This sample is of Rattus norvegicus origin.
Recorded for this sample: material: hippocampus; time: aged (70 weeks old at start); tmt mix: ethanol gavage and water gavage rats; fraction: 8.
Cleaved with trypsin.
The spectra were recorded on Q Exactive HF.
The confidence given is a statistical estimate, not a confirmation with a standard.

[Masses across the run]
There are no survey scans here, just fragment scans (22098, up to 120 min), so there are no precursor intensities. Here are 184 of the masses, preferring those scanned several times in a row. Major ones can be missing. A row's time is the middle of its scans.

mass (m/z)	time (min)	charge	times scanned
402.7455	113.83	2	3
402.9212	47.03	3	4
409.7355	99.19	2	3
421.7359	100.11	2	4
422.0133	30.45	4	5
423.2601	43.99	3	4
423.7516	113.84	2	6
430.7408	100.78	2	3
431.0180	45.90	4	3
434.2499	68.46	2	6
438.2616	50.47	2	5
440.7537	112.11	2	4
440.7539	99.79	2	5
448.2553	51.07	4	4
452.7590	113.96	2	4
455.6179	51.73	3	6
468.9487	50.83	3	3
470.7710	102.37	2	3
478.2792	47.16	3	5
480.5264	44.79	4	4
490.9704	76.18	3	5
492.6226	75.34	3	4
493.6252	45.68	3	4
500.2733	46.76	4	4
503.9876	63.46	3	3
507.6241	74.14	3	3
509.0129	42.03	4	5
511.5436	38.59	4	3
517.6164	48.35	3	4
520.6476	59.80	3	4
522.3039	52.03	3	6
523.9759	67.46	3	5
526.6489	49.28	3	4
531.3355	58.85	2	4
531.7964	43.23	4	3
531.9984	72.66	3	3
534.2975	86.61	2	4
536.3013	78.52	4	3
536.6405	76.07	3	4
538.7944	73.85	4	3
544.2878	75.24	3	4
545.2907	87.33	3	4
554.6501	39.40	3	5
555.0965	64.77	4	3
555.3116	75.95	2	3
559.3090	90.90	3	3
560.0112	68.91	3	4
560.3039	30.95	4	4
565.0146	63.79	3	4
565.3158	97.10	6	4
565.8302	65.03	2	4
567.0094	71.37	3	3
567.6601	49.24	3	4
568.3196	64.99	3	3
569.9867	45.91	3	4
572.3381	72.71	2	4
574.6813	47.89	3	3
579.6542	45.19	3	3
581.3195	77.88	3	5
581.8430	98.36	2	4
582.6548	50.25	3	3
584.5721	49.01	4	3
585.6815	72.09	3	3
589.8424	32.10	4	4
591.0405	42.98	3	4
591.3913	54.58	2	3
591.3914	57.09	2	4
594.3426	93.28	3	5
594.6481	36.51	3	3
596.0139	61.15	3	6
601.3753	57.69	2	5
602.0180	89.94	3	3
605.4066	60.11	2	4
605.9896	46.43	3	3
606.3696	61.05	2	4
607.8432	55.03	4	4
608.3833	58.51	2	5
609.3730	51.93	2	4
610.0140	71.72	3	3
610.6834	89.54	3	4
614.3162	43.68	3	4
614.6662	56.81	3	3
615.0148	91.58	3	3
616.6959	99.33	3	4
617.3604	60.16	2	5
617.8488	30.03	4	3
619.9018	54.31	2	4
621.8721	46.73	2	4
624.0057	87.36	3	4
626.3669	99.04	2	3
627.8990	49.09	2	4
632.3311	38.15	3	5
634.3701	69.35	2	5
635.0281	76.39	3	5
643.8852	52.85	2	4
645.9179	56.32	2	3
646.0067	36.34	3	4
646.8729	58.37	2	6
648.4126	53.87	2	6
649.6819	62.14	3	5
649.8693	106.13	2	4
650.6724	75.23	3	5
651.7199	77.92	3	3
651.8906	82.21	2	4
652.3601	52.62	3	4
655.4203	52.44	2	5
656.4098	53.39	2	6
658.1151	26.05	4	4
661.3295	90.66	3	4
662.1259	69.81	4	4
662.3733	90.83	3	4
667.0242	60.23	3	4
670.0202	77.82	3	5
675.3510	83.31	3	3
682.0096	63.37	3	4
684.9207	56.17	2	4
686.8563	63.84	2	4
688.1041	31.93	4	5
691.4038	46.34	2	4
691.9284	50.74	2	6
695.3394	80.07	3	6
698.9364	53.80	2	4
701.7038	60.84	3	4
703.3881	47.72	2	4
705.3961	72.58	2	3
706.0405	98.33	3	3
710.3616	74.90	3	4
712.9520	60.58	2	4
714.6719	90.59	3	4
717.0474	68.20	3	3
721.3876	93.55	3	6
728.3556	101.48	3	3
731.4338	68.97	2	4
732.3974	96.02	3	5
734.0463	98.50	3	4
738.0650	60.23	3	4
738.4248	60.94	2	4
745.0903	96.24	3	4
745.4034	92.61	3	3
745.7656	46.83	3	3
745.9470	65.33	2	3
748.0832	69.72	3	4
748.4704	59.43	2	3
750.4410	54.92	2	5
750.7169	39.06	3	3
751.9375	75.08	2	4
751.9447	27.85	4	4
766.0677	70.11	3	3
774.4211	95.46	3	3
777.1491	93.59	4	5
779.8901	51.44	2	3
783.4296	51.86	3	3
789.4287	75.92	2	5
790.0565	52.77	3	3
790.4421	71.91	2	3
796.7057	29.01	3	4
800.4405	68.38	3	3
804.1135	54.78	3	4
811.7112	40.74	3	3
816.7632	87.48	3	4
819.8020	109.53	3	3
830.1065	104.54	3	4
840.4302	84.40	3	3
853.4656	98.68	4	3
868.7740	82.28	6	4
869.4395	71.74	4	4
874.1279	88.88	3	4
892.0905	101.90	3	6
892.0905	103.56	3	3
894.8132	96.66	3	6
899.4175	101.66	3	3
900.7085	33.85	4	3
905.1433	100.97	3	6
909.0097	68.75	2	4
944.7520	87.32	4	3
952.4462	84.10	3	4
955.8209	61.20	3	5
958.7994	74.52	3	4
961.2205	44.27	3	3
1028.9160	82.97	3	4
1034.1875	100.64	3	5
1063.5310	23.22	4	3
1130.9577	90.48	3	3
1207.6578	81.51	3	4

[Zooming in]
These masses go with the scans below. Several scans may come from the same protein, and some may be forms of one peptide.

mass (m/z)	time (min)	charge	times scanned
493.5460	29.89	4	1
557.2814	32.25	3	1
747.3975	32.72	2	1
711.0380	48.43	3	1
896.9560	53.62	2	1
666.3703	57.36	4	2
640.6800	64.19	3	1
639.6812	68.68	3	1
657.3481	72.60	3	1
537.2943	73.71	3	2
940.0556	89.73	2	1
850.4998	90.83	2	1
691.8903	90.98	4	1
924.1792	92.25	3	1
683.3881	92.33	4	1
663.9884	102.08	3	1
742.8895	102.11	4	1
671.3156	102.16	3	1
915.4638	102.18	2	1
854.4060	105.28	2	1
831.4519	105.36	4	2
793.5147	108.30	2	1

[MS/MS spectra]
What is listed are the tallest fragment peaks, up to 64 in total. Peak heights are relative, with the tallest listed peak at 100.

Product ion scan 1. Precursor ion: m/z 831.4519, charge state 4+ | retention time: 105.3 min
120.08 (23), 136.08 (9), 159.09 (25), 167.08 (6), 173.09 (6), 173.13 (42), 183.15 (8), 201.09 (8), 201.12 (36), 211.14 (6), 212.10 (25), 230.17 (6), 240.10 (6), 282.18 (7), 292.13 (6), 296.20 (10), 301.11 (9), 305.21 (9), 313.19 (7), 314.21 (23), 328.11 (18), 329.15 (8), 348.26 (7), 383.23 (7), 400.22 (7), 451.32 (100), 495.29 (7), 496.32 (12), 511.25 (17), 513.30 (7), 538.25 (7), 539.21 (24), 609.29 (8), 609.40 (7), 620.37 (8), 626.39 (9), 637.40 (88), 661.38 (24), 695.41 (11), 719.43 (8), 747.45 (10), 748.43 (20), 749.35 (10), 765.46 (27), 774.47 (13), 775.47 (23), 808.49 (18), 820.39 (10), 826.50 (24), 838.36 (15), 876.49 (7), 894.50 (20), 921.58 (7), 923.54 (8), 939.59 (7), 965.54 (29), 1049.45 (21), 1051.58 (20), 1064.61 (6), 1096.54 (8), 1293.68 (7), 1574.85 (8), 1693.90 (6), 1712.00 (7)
Matches:
- TVLLSIQALLSAPNPDDPLANDVAEQWK(+304.21) | fairly high, 90%
Explained peaks:
- 451.32: y1+
- 637.40: y2+
- 173.13: a2+
- 201.12: b2+
- 965.54: y5+
- 765.46: y3+
- 212.10: int(PN)
- 159.09: W immonium
- 539.21: int(PNPDD)
- 826.50: b8+
- 314.21: b3+
- 894.50: y4+
- 748.43: y3-NH3+
- 328.11: int(PDD)
- 808.49: b8-H2O+
- 511.25: int(PLAND)
- 496.32: b5-H2O+
- 747.45: y3-H2O+
- 296.20: b3-H2O+
- 301.11: int(AND)
- 305.21: tag ion
- 201.09: int(AE)
- 1574.85: y11+
- 329.15: int(NDV)
- 183.15: int(PL-CO)
- 620.37: y2-NH3+
- 609.29: int(PDDPLA)
- 383.23: y3++
- 1293.68: y8+
- 609.40: b6-H2O+
- 939.59: b9+
- 282.18: int(PLA)
- 876.49: y4-H2O+
- 538.25: int(PDDPL)
- 921.58: b9-H2O+
- 400.22: int(SIQA)
- 313.19: int(IQA)
- 211.14: int(PL)
- 173.09: int(AE-CO)
- 1064.61: y6+

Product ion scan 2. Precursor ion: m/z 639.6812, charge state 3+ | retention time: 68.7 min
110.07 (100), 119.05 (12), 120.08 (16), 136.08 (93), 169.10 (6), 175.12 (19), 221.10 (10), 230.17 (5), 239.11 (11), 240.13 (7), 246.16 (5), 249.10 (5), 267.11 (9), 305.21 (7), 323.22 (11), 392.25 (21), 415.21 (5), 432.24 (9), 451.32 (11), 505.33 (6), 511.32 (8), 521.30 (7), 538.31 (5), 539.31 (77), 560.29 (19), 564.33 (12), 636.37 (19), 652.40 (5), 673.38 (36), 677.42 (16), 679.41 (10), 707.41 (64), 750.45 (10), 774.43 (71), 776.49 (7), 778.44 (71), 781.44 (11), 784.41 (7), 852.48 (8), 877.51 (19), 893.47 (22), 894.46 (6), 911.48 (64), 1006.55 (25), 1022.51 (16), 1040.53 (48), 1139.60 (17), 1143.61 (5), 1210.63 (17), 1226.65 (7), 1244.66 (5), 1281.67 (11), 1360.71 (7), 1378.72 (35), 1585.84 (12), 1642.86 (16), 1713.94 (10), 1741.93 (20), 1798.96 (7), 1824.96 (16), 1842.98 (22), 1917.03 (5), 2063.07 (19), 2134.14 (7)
Matches:
- (+304.21)-SFPAAVEHTIQWAR | high, 99%
Explained peaks:
- 110.07: H immonium
- 539.31: b2+
- 774.43: y6+
- 778.44: b5+
- 911.48: y7+
- 707.41: b4+
- 1040.53: y8+
- 673.38: y5+
- 1378.72: y12+
- 1006.55: b7+
- 893.47: y7-H2O+
- 392.25: b1+
- 560.29: y4+
- 175.12: y1+
- 636.37: b3+
- 877.51: b6+
- 1139.60: y9+
- 1210.63: y10+
- 120.08: F immonium
- 1022.51: y8-H2O+
- 1281.67: y11+
- 239.11: int(HT)
- 750.45: a5+
- 679.41: a4+
- 221.10: int(HT-H2O)
- 432.24: y3+
- 267.11: int(EH)
- 511.32: a2+
- 240.13: int(PAA)
- 1360.71: y12-H2O+
- 521.30: b2-H2O+
- 305.21: tag ion
- 1226.65: b9-H2O+
- 169.10: int(PA)
- 894.46: y7-NH3+
- 249.10: int(EH-H2O)
- 1143.61: b8+
- 415.21: y3-NH3+
- 1244.66: b9+
- 246.16: y2+
- 1917.03: p+

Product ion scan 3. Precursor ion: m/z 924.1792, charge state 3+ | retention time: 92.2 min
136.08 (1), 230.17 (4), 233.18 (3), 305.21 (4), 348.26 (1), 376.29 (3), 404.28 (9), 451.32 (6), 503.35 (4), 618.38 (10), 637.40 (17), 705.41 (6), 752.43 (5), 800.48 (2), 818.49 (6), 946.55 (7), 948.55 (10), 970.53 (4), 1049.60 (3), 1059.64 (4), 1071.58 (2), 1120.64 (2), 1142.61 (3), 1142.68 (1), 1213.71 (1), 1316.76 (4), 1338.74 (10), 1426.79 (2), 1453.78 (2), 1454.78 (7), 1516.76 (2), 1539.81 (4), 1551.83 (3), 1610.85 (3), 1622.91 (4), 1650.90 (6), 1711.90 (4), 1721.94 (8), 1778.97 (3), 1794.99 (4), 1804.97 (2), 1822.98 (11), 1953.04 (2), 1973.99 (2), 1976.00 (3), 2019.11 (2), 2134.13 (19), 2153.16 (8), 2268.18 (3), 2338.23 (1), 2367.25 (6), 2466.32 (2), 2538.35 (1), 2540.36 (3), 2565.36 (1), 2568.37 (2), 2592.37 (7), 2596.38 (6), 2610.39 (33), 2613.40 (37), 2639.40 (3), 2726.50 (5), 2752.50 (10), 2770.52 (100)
Matches: none found

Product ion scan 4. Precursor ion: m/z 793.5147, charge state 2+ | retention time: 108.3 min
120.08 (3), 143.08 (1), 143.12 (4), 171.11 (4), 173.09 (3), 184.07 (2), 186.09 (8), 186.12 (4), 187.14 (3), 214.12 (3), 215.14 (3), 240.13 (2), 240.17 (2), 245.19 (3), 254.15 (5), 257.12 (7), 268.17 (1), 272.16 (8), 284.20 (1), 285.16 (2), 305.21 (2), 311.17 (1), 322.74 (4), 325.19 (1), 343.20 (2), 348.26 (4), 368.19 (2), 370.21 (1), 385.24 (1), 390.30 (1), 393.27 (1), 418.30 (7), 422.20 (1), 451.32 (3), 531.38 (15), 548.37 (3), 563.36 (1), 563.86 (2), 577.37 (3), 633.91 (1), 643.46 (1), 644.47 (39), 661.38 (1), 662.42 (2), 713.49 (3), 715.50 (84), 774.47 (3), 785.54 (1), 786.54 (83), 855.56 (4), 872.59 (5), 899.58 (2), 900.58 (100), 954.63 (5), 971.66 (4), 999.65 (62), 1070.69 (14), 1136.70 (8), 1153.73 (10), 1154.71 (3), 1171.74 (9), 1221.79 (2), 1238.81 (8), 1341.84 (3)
Matches:
- (+304.21)-LLLAANVATLGLL | high, 99%
Explained peaks:
- 900.58: b6+
- 715.50: b4+
- 786.54: b5+
- 999.65: b7+
- 644.47: b3+
- 531.38: b2+
- 1070.69: b8+
- 1153.73: b9-H2O+
- 1171.74: b9+
- 186.09: int(AN)
- 272.16: int(VAT)
- 418.30: b1+
- 257.12: int(AAN)
- 254.15: int(VAT-H2O)
- 872.59: a6+
- 171.11: int(VA)
- 143.12: int(VA-CO)
- 971.66: a7+
- 186.12: int(NV-CO)
- 215.14: int(TL)
- 187.14: int(TL-CO)
- 1154.71: b9-NH3+
- 245.19: y2+
- 214.12: int(NV)
- 173.09: int(AT)
- 1341.84: b11+
- 343.20: int(ATLG)
- 285.16: int(ANV)
- 305.21: tag ion
- 284.20: y3-H2O+
- 143.08: int(AA)
- 390.30: a1+
- 385.24: int(VATL)
- 370.21: int(LAAN)

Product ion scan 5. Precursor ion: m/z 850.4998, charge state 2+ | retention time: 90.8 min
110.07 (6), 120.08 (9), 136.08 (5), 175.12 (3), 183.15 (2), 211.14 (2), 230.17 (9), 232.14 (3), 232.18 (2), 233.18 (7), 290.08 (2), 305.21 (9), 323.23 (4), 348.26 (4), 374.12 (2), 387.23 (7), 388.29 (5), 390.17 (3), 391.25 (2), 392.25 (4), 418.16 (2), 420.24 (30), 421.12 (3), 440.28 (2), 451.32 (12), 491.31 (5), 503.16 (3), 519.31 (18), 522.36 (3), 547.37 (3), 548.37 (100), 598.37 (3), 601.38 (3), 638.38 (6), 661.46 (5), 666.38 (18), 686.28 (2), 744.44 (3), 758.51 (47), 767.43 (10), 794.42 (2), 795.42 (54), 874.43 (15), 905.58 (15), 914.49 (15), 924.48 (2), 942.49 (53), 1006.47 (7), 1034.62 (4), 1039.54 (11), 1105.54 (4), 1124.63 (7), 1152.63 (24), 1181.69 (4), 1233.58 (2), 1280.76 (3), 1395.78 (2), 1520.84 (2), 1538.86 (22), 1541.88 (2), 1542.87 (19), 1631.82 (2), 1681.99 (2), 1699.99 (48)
Matches:
- (+304.21)-DVFEFPLPK(+304.21) | high, 99%
Explained peaks:
- 548.37: y2+
- 795.42: b4+
- 942.49: b5+
- 1699.99: p+
- 758.51: y4+
- 420.24: b1+
- 1152.63: b7+
- 666.38: b3+
- 519.31: b2+
- 905.58: y5+
- 914.49: a5+
- 451.32: y1+
- 1039.54: b6+
- 767.43: a4+
- 120.08: F immonium
- 305.21: tag ion
- 1124.63: a7+
- 638.38: a3+
- 661.46: y3+
- 491.31: a2+
- 1181.69: y7+
- 392.25: a1+
- 1034.62: y6+
- 1280.76: y8+
- 183.15: int(PL-CO)
- 924.48: b5-H2O+
- 211.14: int(PL)

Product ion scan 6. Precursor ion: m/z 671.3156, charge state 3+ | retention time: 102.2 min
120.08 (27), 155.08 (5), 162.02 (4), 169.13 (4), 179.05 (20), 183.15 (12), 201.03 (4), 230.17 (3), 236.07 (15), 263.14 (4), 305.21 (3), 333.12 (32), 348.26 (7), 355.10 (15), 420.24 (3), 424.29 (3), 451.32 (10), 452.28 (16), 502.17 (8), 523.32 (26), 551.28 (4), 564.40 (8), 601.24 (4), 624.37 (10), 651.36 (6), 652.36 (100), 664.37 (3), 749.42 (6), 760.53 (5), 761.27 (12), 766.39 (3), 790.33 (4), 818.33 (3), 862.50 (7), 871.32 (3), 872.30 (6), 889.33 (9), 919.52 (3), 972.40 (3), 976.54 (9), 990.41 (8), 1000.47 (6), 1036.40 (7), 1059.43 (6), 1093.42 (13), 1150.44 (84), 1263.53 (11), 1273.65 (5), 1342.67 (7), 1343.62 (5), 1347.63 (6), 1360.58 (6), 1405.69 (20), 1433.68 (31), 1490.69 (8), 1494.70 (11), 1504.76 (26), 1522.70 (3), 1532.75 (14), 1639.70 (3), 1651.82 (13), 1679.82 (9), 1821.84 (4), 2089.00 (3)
Matches: no peptide assigned

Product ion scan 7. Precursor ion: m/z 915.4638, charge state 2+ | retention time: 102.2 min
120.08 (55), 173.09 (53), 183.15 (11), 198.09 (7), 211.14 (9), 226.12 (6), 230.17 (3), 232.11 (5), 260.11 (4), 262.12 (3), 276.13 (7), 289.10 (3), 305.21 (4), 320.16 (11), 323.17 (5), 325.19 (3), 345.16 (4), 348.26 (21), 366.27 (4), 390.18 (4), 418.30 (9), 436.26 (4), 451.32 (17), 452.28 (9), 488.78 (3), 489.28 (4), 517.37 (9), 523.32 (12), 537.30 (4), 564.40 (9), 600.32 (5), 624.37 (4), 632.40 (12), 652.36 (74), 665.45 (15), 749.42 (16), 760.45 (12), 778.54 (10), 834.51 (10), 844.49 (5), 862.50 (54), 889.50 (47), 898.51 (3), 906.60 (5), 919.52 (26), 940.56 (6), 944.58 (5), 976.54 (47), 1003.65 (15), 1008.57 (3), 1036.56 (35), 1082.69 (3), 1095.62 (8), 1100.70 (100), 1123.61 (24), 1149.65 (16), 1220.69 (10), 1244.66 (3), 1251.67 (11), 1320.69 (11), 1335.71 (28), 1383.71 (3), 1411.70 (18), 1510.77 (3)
Matches:
- (+304.21)-FAEPIGGFQC(+57.02)VFPG | high, 99%
Explained peaks:
- 652.36: b3+
- 120.08: F immonium
- 862.50: b5+
- 173.09: y2+
- 976.54: b7+
- 919.52: b6+
- 1123.61: b8+
- 1411.70: b10+
- 749.42: b4+
- 523.32: b2+
- 1251.67: b9+
- 183.15: int(PI-CO)
- 320.16: y3+
- 834.51: a5+
- 452.28: b1+
- 211.14: int(PI)
- 1095.62: a8+
- 276.13: int(FQ)
- 232.11: int(C(+57.02)V-CO)
- 844.49: b5-H2O+
- 600.32: int(PIGGFQ)
- 624.37: a3+
- 260.11: int(C(+57.02)V)
- 390.18: int(GGFQ)
- 305.21: tag ion
- 325.19: int(PIGG)
- 289.10: int(QC(+57.02))
- 262.12: int(GGF)
- 1383.71: a10+
- 1510.77: b11+

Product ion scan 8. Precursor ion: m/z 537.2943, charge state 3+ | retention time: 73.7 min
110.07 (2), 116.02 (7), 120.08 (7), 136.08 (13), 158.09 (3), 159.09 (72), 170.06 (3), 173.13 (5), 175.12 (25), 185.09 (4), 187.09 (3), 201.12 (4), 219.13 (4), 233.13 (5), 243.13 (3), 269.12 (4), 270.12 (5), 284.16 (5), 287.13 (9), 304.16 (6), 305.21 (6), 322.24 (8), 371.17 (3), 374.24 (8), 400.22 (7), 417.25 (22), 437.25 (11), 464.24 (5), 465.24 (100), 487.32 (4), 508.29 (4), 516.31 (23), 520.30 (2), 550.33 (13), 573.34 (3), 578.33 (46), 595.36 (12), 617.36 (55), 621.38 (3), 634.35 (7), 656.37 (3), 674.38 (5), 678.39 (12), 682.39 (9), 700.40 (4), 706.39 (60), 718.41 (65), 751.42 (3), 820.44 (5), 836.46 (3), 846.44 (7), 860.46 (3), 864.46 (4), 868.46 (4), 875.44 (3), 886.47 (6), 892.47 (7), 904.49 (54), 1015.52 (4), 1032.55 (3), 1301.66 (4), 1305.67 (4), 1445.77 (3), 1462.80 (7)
Matches:
- (+304.21)-C(+57.02)LQWTTVIER | high, 99%
Explained peaks:
- 465.24: b1+
- 159.09: W immonium
- 718.41: y6+
- 706.39: b3+
- 617.36: y5+
- 904.49: y7+
- 578.33: b2+
- 175.12: y1+
- 516.31: y4+
- 417.25: y3+
- 550.33: a2+
- 678.39: a3+
- 437.25: a1+
- 287.13: y2-NH3+
- 400.22: y3-NH3+
- 892.47: b4+
- 886.47: y7-H2O+
- 304.16: y2+
- 305.21: tag ion
- 173.13: int(TV-CO)
- 1015.52: y8-NH3+
- 201.12: int(TV)
- 700.40: y6-H2O+
- 243.13: int(IE)
- 1032.55: y8+
- 158.09: y1-NH3+
- 875.44: b4-NH3+

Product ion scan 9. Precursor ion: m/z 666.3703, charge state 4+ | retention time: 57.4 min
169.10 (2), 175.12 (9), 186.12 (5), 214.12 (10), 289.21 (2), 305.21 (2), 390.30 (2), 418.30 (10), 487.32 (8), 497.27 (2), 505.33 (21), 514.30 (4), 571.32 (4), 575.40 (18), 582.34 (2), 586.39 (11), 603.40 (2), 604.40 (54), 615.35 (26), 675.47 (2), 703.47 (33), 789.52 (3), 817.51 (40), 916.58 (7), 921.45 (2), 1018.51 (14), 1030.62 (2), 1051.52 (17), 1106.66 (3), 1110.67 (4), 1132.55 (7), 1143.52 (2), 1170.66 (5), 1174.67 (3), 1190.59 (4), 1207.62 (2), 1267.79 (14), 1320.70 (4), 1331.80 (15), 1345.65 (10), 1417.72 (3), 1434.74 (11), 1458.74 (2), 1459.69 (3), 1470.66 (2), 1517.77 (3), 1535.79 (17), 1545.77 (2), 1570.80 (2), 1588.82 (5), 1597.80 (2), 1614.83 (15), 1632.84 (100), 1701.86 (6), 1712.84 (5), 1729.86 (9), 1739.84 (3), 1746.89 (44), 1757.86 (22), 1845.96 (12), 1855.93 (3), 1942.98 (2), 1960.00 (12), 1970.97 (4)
Matches:
- (+304.21)-ISVVNVNPTNIRPHSDTPEIR | high, 99%
Explained peaks:
- 1632.84: y14+
- 604.40: b3+
- 1746.89: y15+
- 817.51: b5+
- 703.47: b4+
- 615.35: y5+
- 505.33: b2+
- 1535.79: y13+
- 1051.52: y9+
- 1614.83: y14-H2O+
- 1960.00: y17+
- 1845.96: y16+
- 1434.74: y12+
- 586.39: b3-H2O+
- 214.12: int(VN)
- 418.30: b1+
- 175.12: y1+
- 1729.86: y15-NH3+
- 487.32: b2-H2O+
- 916.58: b6+
- 186.12: int(VN-CO)
- 1190.59: y10-NH3+
- 514.30: y4+
- 1320.70: y11+
- 789.52: a5+
- 1517.77: y13-H2O+
- 1417.72: y12-NH3+
- 582.34: int(PTNIR)
- 1942.98: y17-NH3+
- 1207.62: y10+
- 675.47: a4+
- 390.30: a1+
- 497.27: y4-NH3+
- 1030.62: b7+
- 305.21: tag ion

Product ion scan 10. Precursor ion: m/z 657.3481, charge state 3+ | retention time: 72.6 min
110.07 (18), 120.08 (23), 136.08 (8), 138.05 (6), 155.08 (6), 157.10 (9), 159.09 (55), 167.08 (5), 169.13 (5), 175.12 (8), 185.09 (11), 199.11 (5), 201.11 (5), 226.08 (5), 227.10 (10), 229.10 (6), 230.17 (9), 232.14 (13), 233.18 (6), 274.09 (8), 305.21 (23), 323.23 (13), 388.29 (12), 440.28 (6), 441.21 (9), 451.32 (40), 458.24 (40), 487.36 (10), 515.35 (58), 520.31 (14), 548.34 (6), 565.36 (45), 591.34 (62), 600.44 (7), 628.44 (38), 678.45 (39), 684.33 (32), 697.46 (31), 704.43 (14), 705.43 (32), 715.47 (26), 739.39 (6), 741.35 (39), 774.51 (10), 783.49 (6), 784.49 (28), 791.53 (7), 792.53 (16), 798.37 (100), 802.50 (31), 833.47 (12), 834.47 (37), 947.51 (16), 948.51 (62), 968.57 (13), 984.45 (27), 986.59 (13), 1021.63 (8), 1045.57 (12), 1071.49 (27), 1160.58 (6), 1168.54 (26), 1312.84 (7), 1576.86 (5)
Matches:
- (+304.21)-PLLSSPSWGGPEPEGR | high, 99%
Explained peaks:
- 798.37: y8+
- 515.35: b2+
- 159.09: W immonium
- 458.24: y4+
- 741.35: y7+
- 628.44: b3+
- 684.33: y6+
- 697.46: b4-H2O+
- 802.50: b5+
- 784.49: b5-H2O+
- 1071.49: y10+
- 984.45: y9+
- 715.47: b4+
- 1168.54: y11+
- 305.21: tag ion
- 232.14: y2+
- 986.59: b7+
- 968.57: b7-H2O+
- 185.09: int(SP)
- 774.51: a5+
- 487.36: a2+
- 227.10: int(PE)
- 157.10: int(SP-CO)
- 441.21: y4-NH3+
- 175.12: y1+
- 600.44: a3+
- 155.08: int(GP)
- 199.11: int(PE-CO)
- 167.08: int(SP-H2O)

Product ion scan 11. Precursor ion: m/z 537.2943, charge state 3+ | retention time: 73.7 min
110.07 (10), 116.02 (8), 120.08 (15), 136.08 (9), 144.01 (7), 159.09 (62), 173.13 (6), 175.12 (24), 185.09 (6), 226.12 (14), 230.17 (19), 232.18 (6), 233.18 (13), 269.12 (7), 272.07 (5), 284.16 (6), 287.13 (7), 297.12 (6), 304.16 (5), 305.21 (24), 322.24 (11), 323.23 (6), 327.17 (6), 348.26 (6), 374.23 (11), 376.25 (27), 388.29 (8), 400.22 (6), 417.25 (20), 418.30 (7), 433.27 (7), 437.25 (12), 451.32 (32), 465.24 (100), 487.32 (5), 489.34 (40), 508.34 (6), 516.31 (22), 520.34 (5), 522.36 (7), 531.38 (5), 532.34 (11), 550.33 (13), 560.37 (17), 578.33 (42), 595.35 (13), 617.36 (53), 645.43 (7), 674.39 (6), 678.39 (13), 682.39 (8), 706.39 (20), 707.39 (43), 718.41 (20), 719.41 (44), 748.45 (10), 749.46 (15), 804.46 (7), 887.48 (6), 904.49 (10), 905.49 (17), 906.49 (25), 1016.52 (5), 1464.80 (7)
The same precursor as scan 8 and at about the same time. Recurring here: scan 8's b3+, y1+, y2+, y3+, y4+, y5+, y6+ and y7+.
Matches:
- (+304.21)-C(+57.02)LQWTTVIER | high, 99%
Explained peaks:
- 465.24: b1+
- 159.09: W immonium
- 617.36: y5+
- 578.33: b2+
- 305.21: tag ion
- 175.12: y1+
- 516.31: y4+
- 417.25: y3+
- 706.39: b3+
- 718.41: y6+
- 550.33: a2+
- 678.39: a3+
- 437.25: a1+
- 904.49: y7+
- 287.13: y2-NH3+
- 400.22: y3-NH3+
- 304.16: y2+

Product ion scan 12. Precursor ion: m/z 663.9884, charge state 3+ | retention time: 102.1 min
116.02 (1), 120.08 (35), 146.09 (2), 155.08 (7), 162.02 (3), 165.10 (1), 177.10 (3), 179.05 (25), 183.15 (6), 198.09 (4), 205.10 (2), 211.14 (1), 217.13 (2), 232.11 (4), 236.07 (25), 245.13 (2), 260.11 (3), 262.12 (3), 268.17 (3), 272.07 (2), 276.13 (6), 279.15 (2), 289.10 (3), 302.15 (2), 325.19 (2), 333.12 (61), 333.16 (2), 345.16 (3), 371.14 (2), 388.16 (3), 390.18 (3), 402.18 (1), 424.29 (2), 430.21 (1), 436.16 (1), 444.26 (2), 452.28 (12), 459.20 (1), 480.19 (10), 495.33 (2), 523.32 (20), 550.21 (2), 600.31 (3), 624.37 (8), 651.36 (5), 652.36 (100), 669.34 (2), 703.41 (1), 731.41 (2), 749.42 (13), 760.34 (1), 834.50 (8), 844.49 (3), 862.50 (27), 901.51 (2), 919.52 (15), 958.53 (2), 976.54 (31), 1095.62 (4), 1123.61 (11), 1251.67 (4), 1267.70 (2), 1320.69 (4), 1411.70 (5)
Compared with scan 7, this peptide measures about 160.03 Da heavier. The peaks in common include scan 7's b3+, b4+, b5+, b6+, b7+, b8+, b9+ and b10+. Moved by the same mass: scan 7's y2+ to 333.12 (y3+ here), y3+ to 480.19 (y4+ here).
Matches:
- (+304.21)-FAEPIGGFQC(+57.02)VFPGC(+57.02) | high, 99%
Explained peaks:
- 652.36: b3+
- 333.12: y3+
- 120.08: F immonium
- 976.54: b7+
- 862.50: b5+
- 179.05: y1+
- 236.07: y2+
- 523.32: b2+
- 919.52: b6+
- 749.42: b4+
- 452.28: b1+
- 1123.61: b8+
- 480.19: y4+
- 834.50: a5+
- 624.37: a3+
- 155.08: int(PG)
- 183.15: int(PI-CO)
- 276.13: int(FQ)
- 1411.70: b10+
- 1095.62: a8+
- 1251.67: b9+
- 232.11: int(C(+57.02)V-CO)
- 844.49: b5-H2O+
- 390.18: int(GGFQ)
- 600.31: int(PIGGFQ)
- 260.11: int(C(+57.02)V)
- 268.17: int(PIG)
- 289.10: int(QC(+57.02))
- 177.10: int(GF-CO)
- 262.12: int(GGF)
- 388.16: int(QC(+57.02)V)
- 424.29: a1+
- 325.19: int(PIGG)
- 731.41: b4-H2O+
- 205.10: int(GF)
- 217.13: int(FP-CO)
- 958.53: b7-H2O+
- 333.16: int(GFQ)
- 245.13: int(FP)
- 302.15: int(FPG)
- 901.51: b6-H2O+
- 495.33: a2+
- 436.16: int(FQC(+57.02))
- 211.14: int(PI)

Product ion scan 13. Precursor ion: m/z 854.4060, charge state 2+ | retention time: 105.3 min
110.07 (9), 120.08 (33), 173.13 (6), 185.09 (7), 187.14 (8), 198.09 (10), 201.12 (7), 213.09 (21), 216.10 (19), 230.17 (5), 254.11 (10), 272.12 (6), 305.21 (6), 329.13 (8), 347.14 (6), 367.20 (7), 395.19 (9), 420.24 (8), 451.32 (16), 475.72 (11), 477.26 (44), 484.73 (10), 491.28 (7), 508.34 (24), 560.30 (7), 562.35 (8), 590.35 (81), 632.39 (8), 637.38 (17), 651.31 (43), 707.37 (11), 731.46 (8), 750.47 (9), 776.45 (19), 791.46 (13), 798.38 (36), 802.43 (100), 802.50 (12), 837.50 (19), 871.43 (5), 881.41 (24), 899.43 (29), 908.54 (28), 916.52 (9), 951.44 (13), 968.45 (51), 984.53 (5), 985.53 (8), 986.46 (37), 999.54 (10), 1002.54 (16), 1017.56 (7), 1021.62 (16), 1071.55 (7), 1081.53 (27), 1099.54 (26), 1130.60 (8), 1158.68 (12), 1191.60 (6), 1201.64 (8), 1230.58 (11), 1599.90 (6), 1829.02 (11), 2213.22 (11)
Matches:
- (+304.21)-DAC(+57.02)FTSLMNTLM | high, 99%
Explained peaks:
- 968.45: b6-H2O+
- 651.31: b3+
- 986.46: b6+
- 798.38: b4+
- 120.08: F immonium
- 899.43: b5+
- 1081.53: b7-H2O+
- 1099.54: b7+
- 881.41: b5-H2O+
- 1230.58: b8+
- 420.24: b1+
- 329.13: int(MNT-H2O)
- 491.28: b2+
- 1071.55: a7+
- 305.21: tag ion
- 347.14: int(MNT)
- 871.43: a5+

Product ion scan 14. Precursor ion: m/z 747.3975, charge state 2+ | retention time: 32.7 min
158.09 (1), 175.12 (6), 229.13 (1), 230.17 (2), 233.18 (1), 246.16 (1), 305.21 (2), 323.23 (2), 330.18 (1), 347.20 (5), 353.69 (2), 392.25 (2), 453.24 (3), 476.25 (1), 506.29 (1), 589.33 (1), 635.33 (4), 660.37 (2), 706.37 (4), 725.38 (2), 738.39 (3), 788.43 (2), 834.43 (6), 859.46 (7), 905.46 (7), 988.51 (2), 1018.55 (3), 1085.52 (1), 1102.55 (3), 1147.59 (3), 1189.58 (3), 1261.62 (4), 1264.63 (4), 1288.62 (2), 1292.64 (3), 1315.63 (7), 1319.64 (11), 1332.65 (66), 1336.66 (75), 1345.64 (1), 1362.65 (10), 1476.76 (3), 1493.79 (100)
Matches:
- (+304.21)-SNEAQAIETAR | high, 99%
Explained peaks:
- 1493.79: p+
- 859.46: y8+
- 905.46: b6+
- 175.12: y1+
- 834.43: b5+
- 347.20: y3+
- 635.33: b3+
- 706.37: b4+
- 1102.55: y10+
- 738.39: p-H2O++
- 1147.59: b8+
- 1018.55: b7+
- 660.37: y6+
- 988.51: y9+
- 392.25: b1+
- 788.43: y7+
- 305.21: tag ion
- 246.16: y2+
- 476.25: y4+
- 506.29: b2+
- 589.33: y5+
- 1085.52: y10-NH3+
- 158.09: y1-NH3+
- 229.13: y2-NH3+
- 330.18: y3-NH3+

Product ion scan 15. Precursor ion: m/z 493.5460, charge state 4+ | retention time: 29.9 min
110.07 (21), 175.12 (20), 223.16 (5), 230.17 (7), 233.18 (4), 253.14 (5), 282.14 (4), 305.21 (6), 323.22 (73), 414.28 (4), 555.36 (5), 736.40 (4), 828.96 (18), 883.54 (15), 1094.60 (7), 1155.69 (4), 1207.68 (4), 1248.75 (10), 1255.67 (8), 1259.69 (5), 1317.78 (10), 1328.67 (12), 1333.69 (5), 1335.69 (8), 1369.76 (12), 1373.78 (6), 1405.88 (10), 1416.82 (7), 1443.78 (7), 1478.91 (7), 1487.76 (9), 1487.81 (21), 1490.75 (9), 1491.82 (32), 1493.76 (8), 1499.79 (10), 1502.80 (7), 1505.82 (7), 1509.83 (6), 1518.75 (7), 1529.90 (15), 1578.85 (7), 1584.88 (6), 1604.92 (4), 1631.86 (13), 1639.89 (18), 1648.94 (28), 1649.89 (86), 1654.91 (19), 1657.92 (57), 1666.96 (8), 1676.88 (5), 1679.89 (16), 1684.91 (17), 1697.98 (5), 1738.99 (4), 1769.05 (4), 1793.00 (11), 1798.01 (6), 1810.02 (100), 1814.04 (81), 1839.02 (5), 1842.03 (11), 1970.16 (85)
Matches: unidentified

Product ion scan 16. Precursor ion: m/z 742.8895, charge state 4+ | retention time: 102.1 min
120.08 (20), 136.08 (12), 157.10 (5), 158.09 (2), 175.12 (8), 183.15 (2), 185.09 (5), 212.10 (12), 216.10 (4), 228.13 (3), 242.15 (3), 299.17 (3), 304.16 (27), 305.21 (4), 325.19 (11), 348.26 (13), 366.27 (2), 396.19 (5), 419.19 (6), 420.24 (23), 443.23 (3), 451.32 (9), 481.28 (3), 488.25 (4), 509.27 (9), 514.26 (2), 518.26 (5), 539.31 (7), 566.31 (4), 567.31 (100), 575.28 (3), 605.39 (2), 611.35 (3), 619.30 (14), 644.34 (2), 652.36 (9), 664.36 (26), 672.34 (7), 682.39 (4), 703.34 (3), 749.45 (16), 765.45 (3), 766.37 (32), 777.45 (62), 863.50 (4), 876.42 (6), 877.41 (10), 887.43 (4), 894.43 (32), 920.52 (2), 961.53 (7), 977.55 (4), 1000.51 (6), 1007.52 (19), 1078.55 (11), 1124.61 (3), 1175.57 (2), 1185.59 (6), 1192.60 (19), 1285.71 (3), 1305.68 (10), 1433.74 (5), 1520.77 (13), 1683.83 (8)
Matches:
- (+304.21)-DFPIPSPNLYSQLNALQFTVDER | high, 99%
Explained peaks:
- 567.31: b2+
- 777.45: b4+
- 766.37: y6+
- 894.43: y7+
- 304.16: y2+
- 664.36: b3+
- 420.24: b1+
- 120.08: F immonium
- 1192.60: y10+
- 1007.52: y8+
- 749.45: a4+
- 619.30: y5+
- 1520.77: y13+
- 212.10: int(PN)
- 136.08: Y immonium
- 1078.55: y9+
- 325.19: int(PNL)
- 1305.68: y11+
- 877.41: y7-NH3+
- 509.27: int(PSPNL)
- 1683.83: y14+
- 175.12: y1+
- 672.34: int(PSPNLY)
- 539.31: a2+
- 961.53: b6+
- 419.19: y3+
- 876.42: y7-H2O+
- 518.26: y4+
- 1433.74: y12+
- 396.19: int(PSPN)
- 185.09: int(PS)
- 157.10: int(PS-CO)
- 216.10: int(SQ)
- 305.21: tag ion
- 488.25: int(PNLY)
- 703.34: int(PNLYSQ)
- 443.23: int(SQLN)
- 299.17: int(LNA)
- 1285.71: b9+
- 575.28: int(PNLYS)
- 242.15: int(QL)
- 228.13: int(NL)
- 644.34: y11-H2O++
- 1175.57: y10-NH3+
- 158.09: y1-NH3+

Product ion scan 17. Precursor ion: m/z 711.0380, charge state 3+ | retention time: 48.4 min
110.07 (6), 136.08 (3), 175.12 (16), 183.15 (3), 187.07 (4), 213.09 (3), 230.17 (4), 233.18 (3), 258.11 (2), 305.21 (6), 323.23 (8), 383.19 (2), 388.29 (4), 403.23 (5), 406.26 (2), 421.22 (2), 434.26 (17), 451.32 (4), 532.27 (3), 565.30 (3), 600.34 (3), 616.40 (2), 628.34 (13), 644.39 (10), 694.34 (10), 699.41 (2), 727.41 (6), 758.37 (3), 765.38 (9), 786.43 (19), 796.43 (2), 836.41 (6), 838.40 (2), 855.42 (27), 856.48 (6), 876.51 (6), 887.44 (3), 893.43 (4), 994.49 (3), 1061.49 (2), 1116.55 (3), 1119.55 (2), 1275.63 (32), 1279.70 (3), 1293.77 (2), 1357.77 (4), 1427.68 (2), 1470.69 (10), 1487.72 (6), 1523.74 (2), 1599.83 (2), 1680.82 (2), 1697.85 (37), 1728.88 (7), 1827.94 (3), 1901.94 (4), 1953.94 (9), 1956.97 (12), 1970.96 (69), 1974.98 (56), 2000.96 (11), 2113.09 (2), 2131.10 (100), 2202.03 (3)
Matches:
- (+304.21)-EPLPDTYRPPEEVER | high, 99%
Explained peaks:
- 2131.10: p+
- 1697.85: y14+
- 1275.63: y10+
- 855.42: y7+
- 434.26: b1+
- 175.12: y1+
- 1470.69: y12-NH3+
- 644.39: b3+
- 1728.88: b12+
- 1487.72: y12+
- 305.21: tag ion
- 856.48: b5+
- 403.23: y3+
- 994.49: y8-NH3+
- 532.27: y4+
- 136.08: Y immonium
- 758.37: y6+
- 1827.94: b13+
- 616.40: a3+
- 838.40: y7-NH3+
- 421.22: int(TYR)
- 406.26: a1+
- 1680.82: y14-NH3+
- 1599.83: b11+

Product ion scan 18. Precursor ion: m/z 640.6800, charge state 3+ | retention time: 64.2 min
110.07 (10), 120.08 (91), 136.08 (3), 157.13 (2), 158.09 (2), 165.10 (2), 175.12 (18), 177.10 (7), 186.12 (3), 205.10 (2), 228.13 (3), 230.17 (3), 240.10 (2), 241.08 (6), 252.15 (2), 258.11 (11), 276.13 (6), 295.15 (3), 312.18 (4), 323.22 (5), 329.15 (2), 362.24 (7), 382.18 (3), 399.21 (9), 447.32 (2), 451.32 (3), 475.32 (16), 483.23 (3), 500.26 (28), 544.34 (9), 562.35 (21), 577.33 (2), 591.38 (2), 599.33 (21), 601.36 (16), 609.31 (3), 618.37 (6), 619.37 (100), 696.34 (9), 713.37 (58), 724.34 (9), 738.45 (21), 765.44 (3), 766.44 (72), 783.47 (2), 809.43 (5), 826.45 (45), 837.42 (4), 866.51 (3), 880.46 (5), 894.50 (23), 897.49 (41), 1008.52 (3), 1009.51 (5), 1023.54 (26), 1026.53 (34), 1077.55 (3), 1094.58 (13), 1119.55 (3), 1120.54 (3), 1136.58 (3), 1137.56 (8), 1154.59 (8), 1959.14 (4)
Matches:
- (+304.21)-GLSGFQEALNVTSHR | high, 99%
Explained peaks:
- 619.37: b4+
- 120.08: F immonium
- 766.44: b5+
- 713.37: y6+
- 826.45: y7+
- 897.49: y8+
- 1026.53: y9+
- 500.26: y4+
- 1023.54: b7+
- 894.50: b6+
- 738.45: a5+
- 562.35: b3+
- 599.33: y5+
- 175.12: y1+
- 601.36: b4-H2O+
- 475.32: b2+
- 1094.58: b8+
- 258.11: int(QE)
- 110.07: H immonium
- 696.34: y6-NH3+
- 544.34: b3-H2O+
- 399.21: y3+
- 1154.59: y10+
- 1137.56: y10-NH3+
- 362.24: b1+
- 177.10: int(GF-CO)
- 276.13: int(FQ)
- 880.46: y8-NH3+
- 1009.51: y9-NH3+
- 809.43: y7-NH3+
- 312.18: y2+
- 228.13: int(LN)
- 483.23: y4-NH3+
- 1136.58: y10-H2O+
- 1077.55: b8-NH3+
- 866.51: a6+
- 1008.52: y9-H2O+
- 382.18: y3-NH3+
- 295.15: y2-NH3+
- 205.10: int(GF)
- 447.32: a2+
- 329.15: int(QEA)
- 240.10: int(QE-H2O)
- 158.09: y1-NH3+
- 591.38: a4+

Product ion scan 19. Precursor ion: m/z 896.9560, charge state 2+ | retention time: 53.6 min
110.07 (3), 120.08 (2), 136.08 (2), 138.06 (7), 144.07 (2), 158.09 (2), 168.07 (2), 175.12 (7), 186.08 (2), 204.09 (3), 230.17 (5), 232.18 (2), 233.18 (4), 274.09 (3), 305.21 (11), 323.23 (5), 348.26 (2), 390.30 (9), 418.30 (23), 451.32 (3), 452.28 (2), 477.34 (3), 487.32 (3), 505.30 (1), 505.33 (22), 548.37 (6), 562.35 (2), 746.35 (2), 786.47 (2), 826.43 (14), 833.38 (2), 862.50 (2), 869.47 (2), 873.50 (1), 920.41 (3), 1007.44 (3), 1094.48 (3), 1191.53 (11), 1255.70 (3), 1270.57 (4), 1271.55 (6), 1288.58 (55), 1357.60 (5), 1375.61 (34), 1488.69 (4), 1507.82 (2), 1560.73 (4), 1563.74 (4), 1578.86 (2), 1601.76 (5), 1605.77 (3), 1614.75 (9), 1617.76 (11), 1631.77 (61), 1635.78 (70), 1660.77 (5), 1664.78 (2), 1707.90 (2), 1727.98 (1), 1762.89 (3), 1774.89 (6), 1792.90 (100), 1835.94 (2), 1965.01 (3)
Matches:
- (+304.21)-LSPPSSSSSSFSYR | high, 99%
Explained peaks:
- 1792.90: p+
- 1288.58: y12+
- 1375.61: y13+
- 418.30: b1+
- 505.33: b2+
- 1191.53: y11+
- 305.21: tag ion
- 390.30: a1+
- 175.12: y1+
- 1271.55: y12-NH3+
- 1357.60: y13-H2O+
- 1270.57: y12-H2O+
- 1094.48: y10+
- 477.34: a2+
- 920.41: y8+
- 1007.44: y9+
- 487.32: b2-H2O+
- 786.47: b5+
- 120.08: F immonium
- 746.35: y6+
- 833.38: y7+
- 136.08: Y immonium
- 158.09: y1-NH3+
- 873.50: b6+

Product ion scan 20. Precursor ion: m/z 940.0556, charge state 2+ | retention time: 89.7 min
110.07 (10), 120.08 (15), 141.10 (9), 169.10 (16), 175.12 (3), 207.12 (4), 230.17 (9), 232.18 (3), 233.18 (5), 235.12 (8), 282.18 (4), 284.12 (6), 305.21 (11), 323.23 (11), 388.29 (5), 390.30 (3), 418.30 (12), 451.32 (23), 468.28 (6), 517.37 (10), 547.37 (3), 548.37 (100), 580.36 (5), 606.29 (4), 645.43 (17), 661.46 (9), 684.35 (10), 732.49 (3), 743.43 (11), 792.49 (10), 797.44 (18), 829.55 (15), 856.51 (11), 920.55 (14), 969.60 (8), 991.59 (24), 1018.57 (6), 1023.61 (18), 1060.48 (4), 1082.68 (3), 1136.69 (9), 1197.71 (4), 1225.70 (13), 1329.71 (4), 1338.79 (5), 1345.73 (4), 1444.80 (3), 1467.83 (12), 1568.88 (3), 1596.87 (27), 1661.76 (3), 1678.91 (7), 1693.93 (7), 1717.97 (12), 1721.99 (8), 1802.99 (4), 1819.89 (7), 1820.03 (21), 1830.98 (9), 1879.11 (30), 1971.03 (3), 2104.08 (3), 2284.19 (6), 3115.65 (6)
Matches:
- (+304.21)-YSELIILYEK(+304.21) | high, 99%
Explained peaks:
- 1879.11: p+
- 451.32: y1+
- 797.44: b4+
- 1023.61: b6+
- 743.43: y3+
- 305.21: tag ion
- 856.51: y4+
- 684.35: b3+
- 1136.69: b7+
- 969.60: y5+
- 468.28: b1+
- 580.36: y2+
- 1082.68: y6+

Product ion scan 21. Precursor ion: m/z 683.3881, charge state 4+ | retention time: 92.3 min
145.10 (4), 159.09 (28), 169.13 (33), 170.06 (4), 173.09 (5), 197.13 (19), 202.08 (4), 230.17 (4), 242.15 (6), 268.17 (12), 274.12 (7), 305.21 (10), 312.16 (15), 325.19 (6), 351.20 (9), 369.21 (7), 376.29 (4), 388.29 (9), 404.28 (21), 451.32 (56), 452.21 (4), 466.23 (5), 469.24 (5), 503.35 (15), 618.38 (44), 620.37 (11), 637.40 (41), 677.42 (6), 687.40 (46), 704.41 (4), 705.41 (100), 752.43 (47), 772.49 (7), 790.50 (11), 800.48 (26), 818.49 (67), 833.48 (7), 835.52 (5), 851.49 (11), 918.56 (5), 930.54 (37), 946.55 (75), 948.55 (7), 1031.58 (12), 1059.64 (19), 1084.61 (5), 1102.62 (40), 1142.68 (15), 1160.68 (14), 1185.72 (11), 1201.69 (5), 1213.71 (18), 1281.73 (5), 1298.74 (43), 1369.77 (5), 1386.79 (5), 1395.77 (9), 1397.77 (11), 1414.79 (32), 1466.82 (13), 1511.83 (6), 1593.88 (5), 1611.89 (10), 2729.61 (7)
Matches:
- (+304.21)-VVDSLQLTASNPVAT(-18.01)PVDWK(+304.21) | medium, 80%
Explained peaks:
- 705.41: b4+
- 946.55: b6+
- 818.49: b5+
- 451.32: y1+
- 752.43: y3+
- 687.40: b4-H2O+
- 618.38: b3+
- 1298.74: y9+
- 637.40: y2+
- 1102.62: y7+
- 930.54: y5-H2O+
- 169.13: int(PV-CO)
- 1414.79: b11-H2O+
- 159.09: W immonium
- 800.48: b5-H2O+
- 404.28: b1+
- 197.13: int(PV)
- 1059.64: b7+
- 1213.71: b9-H2O+
- 503.35: b2+
- 312.16: int(PVD)
- 1142.68: b8-H2O+
- 1160.68: b8+
- 1031.58: y6+
- 268.17: int(PVA)
- 851.49: y4+
- 620.37: y2-NH3+
- 790.50: a5+
- 305.21: tag ion
- 1611.89: b13-NH3+
- 351.20: int(PVAT(-18.01))
- 833.48: y4-H2O+
- 948.55: y5+
- 242.15: int(LQ)
- 1511.83: b12-H2O+
- 677.42: a4+
- 1084.61: y7-H2O+
- 173.09: int(TA)
- 1201.69: y8+
- 918.56: a6+
- 376.29: a1+
- 202.08: int(SN)
- 145.10: int(TA-CO)

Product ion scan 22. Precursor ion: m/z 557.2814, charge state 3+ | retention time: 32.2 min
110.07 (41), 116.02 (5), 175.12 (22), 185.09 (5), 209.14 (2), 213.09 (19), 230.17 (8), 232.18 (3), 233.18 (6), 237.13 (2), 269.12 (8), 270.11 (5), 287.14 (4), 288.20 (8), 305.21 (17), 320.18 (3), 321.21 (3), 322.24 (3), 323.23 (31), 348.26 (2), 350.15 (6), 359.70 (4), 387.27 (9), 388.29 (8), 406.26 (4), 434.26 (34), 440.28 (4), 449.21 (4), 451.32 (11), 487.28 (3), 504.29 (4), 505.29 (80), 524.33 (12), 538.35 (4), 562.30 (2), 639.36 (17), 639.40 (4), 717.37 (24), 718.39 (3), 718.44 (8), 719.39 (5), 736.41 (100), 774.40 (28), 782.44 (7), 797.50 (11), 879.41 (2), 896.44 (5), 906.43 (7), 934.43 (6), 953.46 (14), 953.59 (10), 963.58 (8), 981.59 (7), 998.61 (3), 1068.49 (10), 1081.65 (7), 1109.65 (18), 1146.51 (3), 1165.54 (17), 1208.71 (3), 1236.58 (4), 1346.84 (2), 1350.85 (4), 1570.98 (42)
Matches:
- (+304.21)-EAPDGC(+57.02)PDHVLR | high, 99%
Explained peaks:
- 736.41: y6+
- 505.29: b2+
- 110.07: H immonium
- 434.26: b1+
- 774.40: b5+
- 717.37: b4+
- 175.12: y1+
- 213.09: int(PD)
- 1165.54: y10+
- 305.21: tag ion
- 639.36: y5+
- 953.46: y8+
- 524.33: y4+
- 1068.49: y9+
- 387.27: y3+
- 288.20: y2+
- 906.43: a6+
- 350.15: int(PDH)
- 934.43: b6+
- 185.09: int(PD-CO)
- 719.39: y6-NH3+
- 896.44: y7+
- 270.11: int(PDG)
- 1236.58: y11+
- 449.21: int(PDHV)
- 406.26: a1+
- 359.70: y6-H2O++
- 487.28: b2-H2O+
- 1146.51: b8+
- 320.18: y5++
- 237.13: int(HV)
- 209.14: int(HV-CO)
- 879.41: y7-NH3+
- 562.30: int(PDHVL)

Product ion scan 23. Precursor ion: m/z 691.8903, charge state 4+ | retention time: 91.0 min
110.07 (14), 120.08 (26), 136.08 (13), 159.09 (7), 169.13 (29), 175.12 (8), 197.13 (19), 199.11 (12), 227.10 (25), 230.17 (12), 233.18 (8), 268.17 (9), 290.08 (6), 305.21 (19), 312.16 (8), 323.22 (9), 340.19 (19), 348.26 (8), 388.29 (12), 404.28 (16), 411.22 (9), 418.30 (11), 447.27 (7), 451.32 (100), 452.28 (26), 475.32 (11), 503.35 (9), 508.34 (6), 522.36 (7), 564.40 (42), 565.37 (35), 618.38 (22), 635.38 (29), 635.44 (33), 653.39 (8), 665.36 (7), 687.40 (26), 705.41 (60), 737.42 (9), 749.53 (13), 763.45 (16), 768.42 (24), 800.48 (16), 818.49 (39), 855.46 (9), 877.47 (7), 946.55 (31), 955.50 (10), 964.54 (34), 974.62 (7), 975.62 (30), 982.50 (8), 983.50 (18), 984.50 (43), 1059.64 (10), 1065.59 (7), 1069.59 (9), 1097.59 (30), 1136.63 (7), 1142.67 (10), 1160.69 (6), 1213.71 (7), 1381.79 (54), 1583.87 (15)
Matches:
- (+304.21)-VVDSLQLTASNPVATPVDW(+15.99)K(+304.21) | fairly high, 90%
Explained peaks:
- 451.32: y1+
- 705.41: b4+
- 818.49: b5+
- 964.54: y5+
- 946.55: b6+
- 635.38: y2-H2O+
- 768.42: y3+
- 618.38: b3+
- 305.21: tag ion
- 800.48: b5-H2O+
- 404.28: b1+
- 1059.64: b7+
- 1142.67: b8-H2O+
- 503.35: b2+
- 268.17: int(PVA)
- 653.39: y2+
- 312.16: int(PVD)
- 1213.71: b9-H2O+
- 1065.59: y6+
- 159.09: W immonium
- 1136.63: y7+
- 1160.69: b8+

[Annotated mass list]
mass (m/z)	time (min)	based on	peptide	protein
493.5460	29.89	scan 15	unknown	-
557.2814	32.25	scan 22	(+304.21)-EAPDGC(+57.02)PDHVLR	Ncdn
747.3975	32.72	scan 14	(+304.21)-SNEAQAIETAR	Ube2n
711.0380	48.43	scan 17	(+304.21)-EPLPDTYRPPEEVER	Opalin
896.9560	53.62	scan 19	(+304.21)-LSPPSSSSSSFSYR	Emd
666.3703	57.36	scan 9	(+304.21)-ISVVNVNPTNIRPHSDTPEIR	Tnik
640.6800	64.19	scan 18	(+304.21)-GLSGFQEALNVTSHR	Tnik
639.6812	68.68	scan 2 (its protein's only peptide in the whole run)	(+304.21)-SFPAAVEHTIQWAR	Uba6 (rests on one peptide)
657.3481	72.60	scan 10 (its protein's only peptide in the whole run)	(+304.21)-PLLSSPSWGGPEPEGR	Agap2 (rests on one peptide)
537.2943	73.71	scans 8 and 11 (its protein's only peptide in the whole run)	(+304.21)-C(+57.02)LQWTTVIER	Akt1 (or a close relative) (rests on one peptide)
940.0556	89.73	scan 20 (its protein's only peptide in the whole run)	(+304.21)-YSELIILYEK(+304.21)	Vps39 (rests on one peptide)
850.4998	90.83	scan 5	(+304.21)-DVFEFPLPK(+304.21)	Ankrd34a
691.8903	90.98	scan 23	(+304.21)-VVDSLQLTASNPVATPVDW(+15.99)K(+304.21)	Prdx6
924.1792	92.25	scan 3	unknown	-
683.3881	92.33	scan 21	(+304.21)-VVDSLQLTASNPVAT(-18.01)PVDWK(+304.21) (uncertain)	Prdx6, if the peptide is right
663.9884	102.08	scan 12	(+304.21)-FAEPIGGFQC(+57.02)VFPGC(+57.02)	Ppme1
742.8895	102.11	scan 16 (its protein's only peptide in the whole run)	(+304.21)-DFPIPSPNLYSQLNALQFTVDER	Bltp3b (rests on one peptide)
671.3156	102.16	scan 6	unknown	-
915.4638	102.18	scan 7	(+304.21)-FAEPIGGFQC(+57.02)VFPG	Ppme1
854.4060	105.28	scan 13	(+304.21)-DAC(+57.02)FTSLMNTLM	Ncdn
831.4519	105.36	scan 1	TVLLSIQALLSAPNPDDPLANDVAEQWK(+304.21)	Ube2n
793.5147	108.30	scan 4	(+304.21)-LLLAANVATLGLL	Ncdn

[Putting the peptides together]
- Scans 1 and 14: 2 peptides of Ubiquitin-conjugating enzyme E2 N (Ube2n, Q9EQX9). These scans cover residues 103-141 of its 152 residues.
- Scans 4, 13 and 22: 3 peptides of Neurochondrin (Ncdn, O35095). These scans cover residues 93-104, 539-550 and 563-575 of its 729 residues.
- Scans 7 and 12: 2 peptides of Protein phosphatase methylesterase 1 (Ppme1, Q4FZT2). These scans cover residues 372-386 of its 386 residues.
- Scans 9 and 18: 2 peptides of non-specific serine/threonine protein kinase (Tnik, A0A0G2K490). These scans cover residues 618-632 and 1020-1040 of its 1360 residues.